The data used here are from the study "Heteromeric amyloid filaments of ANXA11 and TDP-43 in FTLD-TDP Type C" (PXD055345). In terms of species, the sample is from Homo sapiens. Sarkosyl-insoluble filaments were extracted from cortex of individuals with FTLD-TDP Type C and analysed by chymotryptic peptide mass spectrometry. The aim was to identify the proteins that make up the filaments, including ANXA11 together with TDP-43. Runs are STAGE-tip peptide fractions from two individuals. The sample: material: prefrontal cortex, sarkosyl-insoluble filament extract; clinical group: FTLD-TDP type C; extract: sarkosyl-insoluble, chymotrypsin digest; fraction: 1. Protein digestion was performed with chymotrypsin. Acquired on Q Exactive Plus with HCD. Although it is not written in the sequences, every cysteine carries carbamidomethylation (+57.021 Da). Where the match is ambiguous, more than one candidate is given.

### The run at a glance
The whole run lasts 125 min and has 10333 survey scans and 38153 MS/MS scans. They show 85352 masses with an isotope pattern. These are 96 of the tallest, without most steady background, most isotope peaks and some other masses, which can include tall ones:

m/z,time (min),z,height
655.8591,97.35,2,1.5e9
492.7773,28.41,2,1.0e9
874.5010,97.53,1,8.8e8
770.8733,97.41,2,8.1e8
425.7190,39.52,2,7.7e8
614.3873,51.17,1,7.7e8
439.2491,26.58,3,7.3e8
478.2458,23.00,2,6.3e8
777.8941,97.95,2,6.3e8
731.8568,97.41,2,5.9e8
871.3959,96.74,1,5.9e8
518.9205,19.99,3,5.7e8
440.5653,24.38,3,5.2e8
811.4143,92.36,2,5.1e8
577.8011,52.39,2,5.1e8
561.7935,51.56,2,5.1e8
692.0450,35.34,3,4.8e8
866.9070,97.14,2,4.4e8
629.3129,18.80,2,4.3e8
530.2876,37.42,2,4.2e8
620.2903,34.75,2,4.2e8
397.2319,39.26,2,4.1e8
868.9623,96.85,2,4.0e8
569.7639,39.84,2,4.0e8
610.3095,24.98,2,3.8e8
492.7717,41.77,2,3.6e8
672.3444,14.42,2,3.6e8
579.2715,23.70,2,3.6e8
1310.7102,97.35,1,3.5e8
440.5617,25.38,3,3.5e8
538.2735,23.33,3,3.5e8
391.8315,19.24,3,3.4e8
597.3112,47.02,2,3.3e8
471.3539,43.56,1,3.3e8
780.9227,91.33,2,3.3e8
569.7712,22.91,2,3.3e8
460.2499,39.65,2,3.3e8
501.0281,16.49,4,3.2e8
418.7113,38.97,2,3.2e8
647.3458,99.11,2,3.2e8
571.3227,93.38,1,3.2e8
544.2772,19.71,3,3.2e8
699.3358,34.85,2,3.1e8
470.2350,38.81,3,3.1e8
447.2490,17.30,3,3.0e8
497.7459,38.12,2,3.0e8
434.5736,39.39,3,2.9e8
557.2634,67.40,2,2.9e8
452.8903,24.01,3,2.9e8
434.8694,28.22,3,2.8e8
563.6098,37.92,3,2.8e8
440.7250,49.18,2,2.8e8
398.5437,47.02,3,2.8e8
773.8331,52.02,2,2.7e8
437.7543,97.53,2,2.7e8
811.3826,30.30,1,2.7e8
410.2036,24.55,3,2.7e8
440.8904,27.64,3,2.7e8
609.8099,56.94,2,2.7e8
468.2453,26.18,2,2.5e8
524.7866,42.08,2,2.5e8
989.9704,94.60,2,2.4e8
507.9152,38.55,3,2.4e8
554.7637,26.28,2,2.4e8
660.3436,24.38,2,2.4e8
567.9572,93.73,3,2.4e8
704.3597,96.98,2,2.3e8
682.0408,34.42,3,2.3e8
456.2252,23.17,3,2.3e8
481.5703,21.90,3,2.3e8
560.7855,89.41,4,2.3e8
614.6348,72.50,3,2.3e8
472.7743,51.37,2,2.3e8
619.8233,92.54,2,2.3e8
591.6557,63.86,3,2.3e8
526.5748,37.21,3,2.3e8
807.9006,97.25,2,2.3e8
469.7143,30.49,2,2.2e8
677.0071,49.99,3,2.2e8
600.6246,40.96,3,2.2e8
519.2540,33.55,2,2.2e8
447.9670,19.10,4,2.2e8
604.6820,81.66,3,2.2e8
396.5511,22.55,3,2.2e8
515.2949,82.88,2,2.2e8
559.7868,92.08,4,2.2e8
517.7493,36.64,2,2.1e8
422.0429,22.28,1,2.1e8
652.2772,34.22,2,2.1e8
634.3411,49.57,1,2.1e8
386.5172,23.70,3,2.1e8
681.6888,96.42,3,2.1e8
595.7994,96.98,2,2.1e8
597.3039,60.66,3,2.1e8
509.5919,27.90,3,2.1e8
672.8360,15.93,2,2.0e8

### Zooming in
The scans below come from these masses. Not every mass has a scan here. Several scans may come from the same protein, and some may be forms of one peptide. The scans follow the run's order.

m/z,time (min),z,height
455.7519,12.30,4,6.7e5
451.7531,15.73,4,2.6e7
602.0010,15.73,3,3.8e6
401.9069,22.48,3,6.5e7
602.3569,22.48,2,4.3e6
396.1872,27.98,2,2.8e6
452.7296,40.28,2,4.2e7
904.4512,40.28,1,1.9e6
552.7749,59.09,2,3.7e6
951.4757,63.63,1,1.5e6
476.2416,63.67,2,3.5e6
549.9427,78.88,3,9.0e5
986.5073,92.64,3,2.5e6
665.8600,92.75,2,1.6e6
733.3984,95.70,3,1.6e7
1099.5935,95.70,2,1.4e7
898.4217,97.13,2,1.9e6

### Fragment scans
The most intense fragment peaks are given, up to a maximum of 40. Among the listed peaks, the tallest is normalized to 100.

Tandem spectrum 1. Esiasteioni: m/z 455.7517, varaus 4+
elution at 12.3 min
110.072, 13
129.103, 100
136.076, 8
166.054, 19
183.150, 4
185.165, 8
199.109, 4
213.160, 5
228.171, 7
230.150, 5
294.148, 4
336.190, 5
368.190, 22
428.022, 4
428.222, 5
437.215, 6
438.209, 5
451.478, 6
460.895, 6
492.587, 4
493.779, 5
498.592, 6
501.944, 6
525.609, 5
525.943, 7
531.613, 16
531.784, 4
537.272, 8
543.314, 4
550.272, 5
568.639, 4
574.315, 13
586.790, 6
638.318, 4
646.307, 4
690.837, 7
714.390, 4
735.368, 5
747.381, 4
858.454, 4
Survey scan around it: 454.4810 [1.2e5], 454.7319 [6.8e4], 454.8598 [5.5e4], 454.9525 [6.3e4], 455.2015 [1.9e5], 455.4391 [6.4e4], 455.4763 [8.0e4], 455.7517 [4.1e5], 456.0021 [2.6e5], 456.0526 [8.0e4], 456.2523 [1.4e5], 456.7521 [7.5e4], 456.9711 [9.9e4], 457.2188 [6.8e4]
What each peak is:
166.054,y1 +M[Oxidation]
294.148,y2 +K
537.272,y5 +AAT
638.318,y6 +T
735.368,y7 +P
368.190,y7^2
586.790,y11^2
437.215,y12^3 +H
690.837,y13^2 +A
460.895,y13^3
747.381,y14^2 +I
498.592,y14^3
531.613,y15^3 +V
574.315,y16^3 +K
228.171,b2 +VK
543.314,b10^2
230.150,y2-CH4SO
336.190,y7-CH4SO^2
646.307,y12-H2O^2
185.165,int(VI-CO)
199.109,int(PT)
213.160,int(VI)
438.209,int(HGKD)
110.072,Imm-H
Hits:
* VKVIAHGKDHPTAATKM[Oxidation], 99%
From: Pyruvate carboxylase, mitochondrial (PC, P11498)

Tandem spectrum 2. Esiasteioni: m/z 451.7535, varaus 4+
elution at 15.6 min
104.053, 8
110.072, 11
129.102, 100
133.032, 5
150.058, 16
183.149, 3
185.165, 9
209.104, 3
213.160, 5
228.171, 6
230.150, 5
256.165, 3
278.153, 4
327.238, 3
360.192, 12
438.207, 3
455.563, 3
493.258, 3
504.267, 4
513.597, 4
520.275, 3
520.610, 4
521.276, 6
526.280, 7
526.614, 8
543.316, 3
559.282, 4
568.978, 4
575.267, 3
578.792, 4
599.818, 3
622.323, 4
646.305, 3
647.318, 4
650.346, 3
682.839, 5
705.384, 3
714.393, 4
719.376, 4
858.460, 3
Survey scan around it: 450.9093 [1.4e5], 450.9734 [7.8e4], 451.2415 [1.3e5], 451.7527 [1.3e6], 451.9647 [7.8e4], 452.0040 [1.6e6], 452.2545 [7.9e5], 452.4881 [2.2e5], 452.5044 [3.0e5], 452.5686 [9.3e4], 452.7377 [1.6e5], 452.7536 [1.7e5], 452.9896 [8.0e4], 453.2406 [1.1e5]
Relative to scan 1, the neutral mass is about 15.99 Da lighter. Shared peaks include scan 1's b2 and b10^2. Moved by the same mass: scan 1's y1 to 150.058, y2 to 278.153, y5 to 521.276, y6 to 622.323, y7 to 719.376.
What each peak is:
150.058,y1 +M
278.153,y2 +K
521.276,y5 +AAT
622.323,y6 +T
719.376,y7 +P
360.192,y7^2
578.792,y11^2
647.318,y12^2 +H
682.839,y13^2 +A
455.563,y13^3
493.258,y14^3 +I
526.280,y15^3 +V
568.978,y16^3 +K
228.171,b2 +VK
327.238,b3 +V
543.316,b10^2
438.207,int(HGKD)
104.053,Imm-M
110.072,Imm-H
526.614,y15^3 iso1
Hits:
* VKVIAHGKDHPTAATKM, 99%
From: Pyruvate carboxylase, mitochondrial (PC, P11498)

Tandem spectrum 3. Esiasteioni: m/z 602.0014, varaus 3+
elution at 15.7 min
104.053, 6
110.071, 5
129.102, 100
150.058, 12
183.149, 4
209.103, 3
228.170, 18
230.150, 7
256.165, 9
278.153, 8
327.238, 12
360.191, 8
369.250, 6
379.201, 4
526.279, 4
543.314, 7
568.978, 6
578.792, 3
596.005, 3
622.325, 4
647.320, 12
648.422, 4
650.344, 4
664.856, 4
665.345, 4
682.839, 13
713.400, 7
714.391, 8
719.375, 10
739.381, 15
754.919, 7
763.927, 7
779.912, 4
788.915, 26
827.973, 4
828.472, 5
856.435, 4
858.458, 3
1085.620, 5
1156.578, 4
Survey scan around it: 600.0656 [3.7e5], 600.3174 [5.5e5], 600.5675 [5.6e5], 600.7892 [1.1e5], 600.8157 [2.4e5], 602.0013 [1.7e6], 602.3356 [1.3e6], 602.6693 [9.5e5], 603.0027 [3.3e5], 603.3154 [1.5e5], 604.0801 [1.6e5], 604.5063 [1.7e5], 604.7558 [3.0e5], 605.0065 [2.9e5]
The same neutral mass as scan 2, at another charge and at about the same time. Shared peaks include scan 2's y6, y7, y7^2, y11^2, y12^2, y13^2, y15^3 and y16^3.
What each peak is:
150.058,y1 +M
278.153,y2 +K
379.201,y3 +T
622.325,y6 +TAA
719.375,y7 +P
360.191,y7^2
856.435,y8 +H
1156.578,y11 +GKD
578.792,y11^2
647.320,y12^2 +H
682.839,y13^2 +A
739.381,y14^2 +I
788.915,y15^2 +V
526.279,y15^3
568.978,y16^3 +K
228.170,b2 +VK
327.238,b3 +V
648.422,b6 +IAH
1085.620,b10
543.314,b10^2
713.400,b14^2
763.927,b15^2 +T
827.973,b16^2 +K
779.912,y15-H2O^2
754.919,b15-H2O^2
209.103,int(AH)
230.150,int(TK)
104.053,Imm-M
110.071,Imm-H
828.472,b16^2 iso1
Hits:
* VKVIAHGKDHPTAATKM, 99%
From: Pyruvate carboxylase, mitochondrial (PC, P11498)

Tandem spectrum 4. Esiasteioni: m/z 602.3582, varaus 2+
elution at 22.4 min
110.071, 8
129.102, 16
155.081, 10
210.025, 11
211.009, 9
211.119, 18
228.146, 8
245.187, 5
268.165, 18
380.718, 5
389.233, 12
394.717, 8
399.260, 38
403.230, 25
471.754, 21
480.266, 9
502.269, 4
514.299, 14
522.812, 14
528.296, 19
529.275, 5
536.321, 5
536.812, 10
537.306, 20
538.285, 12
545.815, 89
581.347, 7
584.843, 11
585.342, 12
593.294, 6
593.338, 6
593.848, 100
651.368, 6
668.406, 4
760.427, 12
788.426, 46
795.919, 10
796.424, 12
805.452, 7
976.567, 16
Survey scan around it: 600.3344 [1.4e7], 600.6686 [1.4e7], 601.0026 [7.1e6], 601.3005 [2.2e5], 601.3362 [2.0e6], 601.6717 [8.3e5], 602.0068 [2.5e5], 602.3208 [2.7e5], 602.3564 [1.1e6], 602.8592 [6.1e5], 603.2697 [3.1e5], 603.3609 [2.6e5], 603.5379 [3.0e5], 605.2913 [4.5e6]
What each peak is:
245.187,y2 +LL
399.260,y4 +PG
536.321,y5 +H
976.567,y9
228.146,b2 +AR
668.406,b6
805.452,b7 +H
403.230,b7^2
480.266,b9^2 +PG
536.812,b10^2 +L
211.119,b2-NH3
651.368,b6-NH3
788.426,b7-NH3
394.717,b7-NH3^2
471.754,b9-NH3^2
528.296,b10-NH3^2
593.848,parent-NH3^2
155.081,int(PG)
268.165,int(PGL)
110.071,Imm-H
Hits:
* ARAVRNHPGLL, 99%
From: Pyruvate carboxylase, mitochondrial (PC, P11498)

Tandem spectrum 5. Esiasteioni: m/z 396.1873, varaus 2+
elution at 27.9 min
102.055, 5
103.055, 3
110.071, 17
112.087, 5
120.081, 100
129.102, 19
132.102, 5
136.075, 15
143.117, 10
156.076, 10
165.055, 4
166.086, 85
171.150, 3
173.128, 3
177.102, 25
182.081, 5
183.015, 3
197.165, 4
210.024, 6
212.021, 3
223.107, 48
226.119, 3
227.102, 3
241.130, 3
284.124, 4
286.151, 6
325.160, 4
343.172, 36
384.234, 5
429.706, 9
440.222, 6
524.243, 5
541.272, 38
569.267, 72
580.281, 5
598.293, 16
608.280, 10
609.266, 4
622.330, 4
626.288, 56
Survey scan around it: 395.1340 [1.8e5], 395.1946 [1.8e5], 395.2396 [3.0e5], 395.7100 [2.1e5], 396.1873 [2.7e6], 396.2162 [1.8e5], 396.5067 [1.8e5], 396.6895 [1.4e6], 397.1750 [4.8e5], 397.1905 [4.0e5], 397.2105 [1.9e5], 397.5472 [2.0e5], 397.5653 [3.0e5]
What each peak is:
166.086,y1 +F
223.107,y2 +G
286.151,b2 +RE
343.172,b3 +G
440.222,b4 +P
569.267,b5 +E
626.288,b6 +G
325.160,b3-H2O
608.280,b6-H2O
609.266,b6-NH3
541.272,a5
598.293,a6
227.102,int(PE)
284.124,int(EGP)
102.055,Imm-E
112.087,Imm-R-NH3
120.081,Imm-F
Hits:
* REGPEGF, 95%
From: Pyruvate carboxylase, mitochondrial (PC, P11498)

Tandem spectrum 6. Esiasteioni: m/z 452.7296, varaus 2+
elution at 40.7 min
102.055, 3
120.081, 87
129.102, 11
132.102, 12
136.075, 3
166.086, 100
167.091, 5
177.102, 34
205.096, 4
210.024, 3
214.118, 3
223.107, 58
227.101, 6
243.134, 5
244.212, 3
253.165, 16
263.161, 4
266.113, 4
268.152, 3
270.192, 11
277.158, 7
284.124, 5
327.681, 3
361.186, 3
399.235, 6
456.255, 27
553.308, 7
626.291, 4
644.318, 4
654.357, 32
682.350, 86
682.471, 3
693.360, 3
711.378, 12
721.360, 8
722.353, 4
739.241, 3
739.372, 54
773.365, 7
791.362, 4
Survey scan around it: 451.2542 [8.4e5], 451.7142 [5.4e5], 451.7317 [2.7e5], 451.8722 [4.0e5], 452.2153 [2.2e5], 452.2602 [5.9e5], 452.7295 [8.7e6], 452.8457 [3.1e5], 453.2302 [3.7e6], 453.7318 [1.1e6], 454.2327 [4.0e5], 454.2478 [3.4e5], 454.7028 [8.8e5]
Against scan 5, this peptide measures about 113.08 Da heavier. Shared peaks include that scan's y1 and y2. Moved by the same mass: scan 5's b2 to 399.235 (b3 here), b3 to 456.255 (b4 here), b4 to 553.308 (b5 here), b5 to 682.350 (b6 here), b6 to 739.372 (b7 here).
What each peak is:
166.086,y1 +F
223.107,y2 +G
791.362,y7
270.192,b2 +LR
399.235,b3 +E
456.255,b4 +G
553.308,b5 +P
277.158,b5^2
682.350,b6 +E
739.372,b7 +G
205.096,y2-H2O
253.165,b2-NH3
268.152,b5-H2O^2
721.360,b7-H2O
361.186,b7-H2O^2
654.357,a6
711.378,a7
227.101,int(PE)
266.113,int(EGP-H2O)
284.124,int(EGP)
102.055,Imm-E
120.081,Imm-F
167.091,y1 iso1
Hits:
* LREGPEGF, 99%
From: Pyruvate carboxylase, mitochondrial (PC, P11498)

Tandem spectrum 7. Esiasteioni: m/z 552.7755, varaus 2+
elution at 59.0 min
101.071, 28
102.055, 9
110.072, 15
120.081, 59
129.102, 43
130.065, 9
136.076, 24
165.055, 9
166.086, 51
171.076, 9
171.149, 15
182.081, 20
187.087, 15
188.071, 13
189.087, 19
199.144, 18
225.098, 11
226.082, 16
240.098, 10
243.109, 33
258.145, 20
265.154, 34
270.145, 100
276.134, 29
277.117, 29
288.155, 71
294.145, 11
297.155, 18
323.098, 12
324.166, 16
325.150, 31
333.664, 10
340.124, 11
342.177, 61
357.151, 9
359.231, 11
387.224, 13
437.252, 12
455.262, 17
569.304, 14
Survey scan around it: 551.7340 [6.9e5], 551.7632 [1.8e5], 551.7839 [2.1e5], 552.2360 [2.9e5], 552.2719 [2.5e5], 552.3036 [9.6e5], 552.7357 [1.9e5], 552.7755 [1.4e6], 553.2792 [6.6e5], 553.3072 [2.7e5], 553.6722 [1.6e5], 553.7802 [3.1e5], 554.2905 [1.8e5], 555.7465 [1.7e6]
What each peak is:
166.086,y1 +F
294.145,y2 +Q
243.109,b2 +QN
342.177,b3 +V
455.262,b4 +L
569.304,b5 +N
276.134,y2-H2O
277.117,y2-NH3
225.098,b2-H2O
226.082,b2-NH3
324.166,b3-H2O
325.150,b3-NH3
437.252,b4-H2O
101.071,a1
357.151,int(NNQ)
120.081,Imm-F
Hits:
* QNVLNNQQF, 99%
From: Pyruvate carboxylase, mitochondrial (PC, P11498)

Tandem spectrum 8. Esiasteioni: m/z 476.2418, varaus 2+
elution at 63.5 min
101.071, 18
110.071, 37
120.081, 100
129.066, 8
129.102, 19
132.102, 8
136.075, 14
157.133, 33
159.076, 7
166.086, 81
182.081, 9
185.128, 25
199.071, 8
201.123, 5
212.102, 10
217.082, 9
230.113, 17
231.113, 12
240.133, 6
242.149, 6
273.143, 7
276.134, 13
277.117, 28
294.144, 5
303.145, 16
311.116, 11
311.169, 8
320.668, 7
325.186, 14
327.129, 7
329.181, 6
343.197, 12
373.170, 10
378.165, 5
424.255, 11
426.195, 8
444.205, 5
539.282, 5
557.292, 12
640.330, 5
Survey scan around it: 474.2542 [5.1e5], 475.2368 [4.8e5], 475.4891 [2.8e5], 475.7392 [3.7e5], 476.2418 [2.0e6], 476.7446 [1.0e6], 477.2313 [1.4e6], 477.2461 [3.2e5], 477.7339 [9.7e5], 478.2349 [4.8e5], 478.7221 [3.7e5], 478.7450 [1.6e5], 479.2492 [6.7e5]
What each peak is:
166.086,y1 +F
294.144,y2 +Q
185.128,b2 +LA
242.149,b3 +G
343.197,b4 +T
557.292,b6 +VD
276.134,y2-H2O
277.117,y2-NH3
378.165,y3-NH3
325.186,b4-H2O
424.255,b5-H2O
539.282,b6-H2O
640.330,b7-H2O
157.133,a2
129.066,int(AG)
159.076,int(GT)
199.071,int(DT-H2O)
201.123,int(TV)
212.102,int(TQ-H2O)
217.082,int(DT)
230.113,int(TQ)
329.181,int(AGTV)
373.170,int(GTVD)
444.205,int(VDTQ)
101.071,Imm-Q
120.081,Imm-F
Hits:
* LAGTVDTQF, 99%
From: Pyruvate carboxylase, mitochondrial (PC, P11498)

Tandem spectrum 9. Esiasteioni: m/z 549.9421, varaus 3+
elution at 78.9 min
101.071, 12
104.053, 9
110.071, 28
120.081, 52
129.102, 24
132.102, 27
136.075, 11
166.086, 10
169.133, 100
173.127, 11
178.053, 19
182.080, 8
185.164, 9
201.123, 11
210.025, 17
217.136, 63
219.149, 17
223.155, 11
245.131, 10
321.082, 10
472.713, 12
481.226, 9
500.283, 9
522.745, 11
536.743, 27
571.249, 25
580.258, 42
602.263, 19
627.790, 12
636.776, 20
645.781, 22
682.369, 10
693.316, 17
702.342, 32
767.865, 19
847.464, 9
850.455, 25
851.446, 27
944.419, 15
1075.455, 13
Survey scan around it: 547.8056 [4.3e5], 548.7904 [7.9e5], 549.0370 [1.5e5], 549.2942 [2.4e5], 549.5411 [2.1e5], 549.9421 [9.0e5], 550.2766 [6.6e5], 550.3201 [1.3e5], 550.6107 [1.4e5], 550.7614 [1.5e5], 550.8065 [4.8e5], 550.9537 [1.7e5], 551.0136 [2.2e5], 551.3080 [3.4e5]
What each peak is:
132.102,y1 +L
702.342,y12^2
767.865,y13^2 +M
245.131,b2 +LM
693.316,b12-H2O^2
217.136,a2
101.071,Imm-Q
104.053,Imm-M
110.071,Imm-H
120.081,Imm-F
Hits:
* LMDTTFRDAHQSLL, 60%
* none of these, 40%
From: Pyruvate carboxylase, mitochondrial (PC, P11498), if the peptide is right

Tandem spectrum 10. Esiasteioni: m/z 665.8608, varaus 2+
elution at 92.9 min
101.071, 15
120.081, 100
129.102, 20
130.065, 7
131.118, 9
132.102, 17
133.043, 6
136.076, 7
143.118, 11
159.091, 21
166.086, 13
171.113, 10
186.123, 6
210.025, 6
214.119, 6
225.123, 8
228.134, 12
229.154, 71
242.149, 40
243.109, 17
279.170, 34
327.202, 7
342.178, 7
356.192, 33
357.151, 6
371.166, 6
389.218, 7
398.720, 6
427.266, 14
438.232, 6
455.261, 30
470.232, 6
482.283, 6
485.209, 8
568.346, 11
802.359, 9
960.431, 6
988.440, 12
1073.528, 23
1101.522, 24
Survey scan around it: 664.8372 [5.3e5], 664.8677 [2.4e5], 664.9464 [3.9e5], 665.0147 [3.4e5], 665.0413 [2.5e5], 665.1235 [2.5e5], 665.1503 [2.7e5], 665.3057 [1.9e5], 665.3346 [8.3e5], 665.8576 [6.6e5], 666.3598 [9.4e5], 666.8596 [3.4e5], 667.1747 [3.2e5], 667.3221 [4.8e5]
What each peak is:
132.102,y1 +L
279.170,y2 +F
242.149,b2 +LQ
356.192,b3 +N
455.261,b4 +V
568.346,b5 +L
389.218,y3-H2O
225.123,b2-NH3
438.232,b4-NH3
427.266,a4
186.123,int(NV-CO)
214.119,int(NV)
228.134,int(LN)
243.109,int(QN)
327.202,int(NVL)
342.178,int(QNV)
357.151,int(NNQ)
371.166,int(NQQ)
470.232,int(LNNQ)
485.209,int(NNQQ)
101.071,Imm-Q
120.081,Imm-F
Hits:
* LQNVLNNQQFL, 99%
From: Pyruvate carboxylase, mitochondrial (PC, P11498)

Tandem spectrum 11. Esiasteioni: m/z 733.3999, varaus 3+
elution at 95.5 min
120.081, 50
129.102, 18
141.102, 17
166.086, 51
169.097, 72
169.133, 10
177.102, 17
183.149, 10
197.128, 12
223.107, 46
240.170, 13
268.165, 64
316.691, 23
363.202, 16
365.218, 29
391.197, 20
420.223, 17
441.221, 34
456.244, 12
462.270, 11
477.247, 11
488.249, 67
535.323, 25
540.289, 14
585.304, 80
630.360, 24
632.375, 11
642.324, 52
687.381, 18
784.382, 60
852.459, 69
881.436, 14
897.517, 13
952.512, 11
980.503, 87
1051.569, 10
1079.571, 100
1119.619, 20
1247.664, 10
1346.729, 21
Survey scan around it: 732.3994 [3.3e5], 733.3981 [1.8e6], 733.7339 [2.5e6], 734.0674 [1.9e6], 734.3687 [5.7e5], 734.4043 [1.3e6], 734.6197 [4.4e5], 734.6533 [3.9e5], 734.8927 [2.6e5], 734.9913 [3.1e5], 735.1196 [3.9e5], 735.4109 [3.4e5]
What each peak is:
166.086,y1 +F
223.107,y2 +G
391.197,y4 +PA
488.249,y5 +P
585.304,y6 +P
642.324,y7 +G
852.459,y9 +PI
1119.619,y12 +PAV
784.382,b8
881.436,b9 +P
441.221,b9^2
980.503,b10 +V
1079.571,b11 +V
540.289,b11^2
1247.664,b13 +PA
1346.729,b14 +V
952.512,a10
1051.569,a11
141.102,int(PA-CO)
169.097,int(PA)
169.133,int(PV-CO)
197.128,int(PV)
268.165,int(VPA)
363.202,int(PPPA)
365.218,int(PAVP)
420.223,int(PPPAG)
462.270,int(PIGPP)
535.323,int(PAVPIG)
120.081,Imm-F
Hits:
* KASPSPTDPVVPAVPIGPPPAGF, 99%
From: Pyruvate carboxylase, mitochondrial (PC, P11498)

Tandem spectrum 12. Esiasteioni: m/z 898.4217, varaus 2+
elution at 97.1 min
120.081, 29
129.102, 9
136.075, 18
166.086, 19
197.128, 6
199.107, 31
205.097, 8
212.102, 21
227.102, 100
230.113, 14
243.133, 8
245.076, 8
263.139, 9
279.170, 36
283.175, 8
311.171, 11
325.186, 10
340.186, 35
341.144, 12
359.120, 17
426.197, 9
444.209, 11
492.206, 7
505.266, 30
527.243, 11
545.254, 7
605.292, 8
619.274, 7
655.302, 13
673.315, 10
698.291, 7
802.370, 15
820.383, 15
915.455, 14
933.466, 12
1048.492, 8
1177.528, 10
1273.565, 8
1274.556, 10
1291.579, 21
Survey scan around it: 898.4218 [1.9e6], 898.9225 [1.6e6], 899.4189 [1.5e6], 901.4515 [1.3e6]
What each peak is:
166.086,y1 +F
279.170,y2 +L
505.266,y4 +PE
230.113,b3 +AGT
444.209,b5 +VD
545.254,b6 +T
673.315,b7 +Q
820.383,b8 +F
933.466,b9 +I
1048.492,b10 +D
1177.528,b11 +E
1291.579,b12 +N
212.102,b3-H2O
311.171,b4-H2O
426.197,b5-H2O
527.243,b6-H2O
655.302,b7-H2O
802.370,b8-H2O
915.455,b9-H2O
1273.565,b12-H2O
1274.556,b12-NH3
199.107,int(PE-CO)
227.102,int(PE)
243.133,int(EL)
245.076,int(DE)
340.186,int(PEL)
341.144,int(ENP)
359.120,int(DEN)
492.206,int(DTQF)
120.081,Imm-F
Hits:
* AGTVDTQFIDENPELF, 99%
From: Pyruvate carboxylase, mitochondrial (PC, P11498)

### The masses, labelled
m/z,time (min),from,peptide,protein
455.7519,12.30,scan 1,VKVIAHGKDHPTAATKM[Oxidation],PC
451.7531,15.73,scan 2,VKVIAHGKDHPTAATKM,PC
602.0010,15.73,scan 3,VKVIAHGKDHPTAATKM,PC
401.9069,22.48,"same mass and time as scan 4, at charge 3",ARAVRNHPGLL,PC
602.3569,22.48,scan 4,ARAVRNHPGLL,PC
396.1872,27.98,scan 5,REGPEGF,PC
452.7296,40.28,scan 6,LREGPEGF,PC
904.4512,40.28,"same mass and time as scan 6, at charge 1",LREGPEGF,PC
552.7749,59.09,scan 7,QNVLNNQQF,PC
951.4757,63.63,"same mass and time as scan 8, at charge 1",LAGTVDTQF,PC
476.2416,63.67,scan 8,LAGTVDTQF,PC
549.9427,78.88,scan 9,LMDTTFRDAHQSLL (uncertain),"PC, if the peptide is right"
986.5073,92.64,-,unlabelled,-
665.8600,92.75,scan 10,LQNVLNNQQFL,PC
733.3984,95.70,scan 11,KASPSPTDPVVPAVPIGPPPAGF,PC
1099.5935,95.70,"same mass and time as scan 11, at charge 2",KASPSPTDPVVPAVPIGPPPAGF,PC
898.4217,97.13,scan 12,AGTVDTQFIDENPELF,PC

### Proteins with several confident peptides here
- Scans 1, 2, 3, 4, 5, 6, 7, 8, 10, 11 and 12: 9 peptides of Pyruvate carboxylase, mitochondrial (PC, P11498). These scans cover residues 427-443, 462-488, 519-541 and 546-564 of its 1178 residues. Scan 9 may belong here too.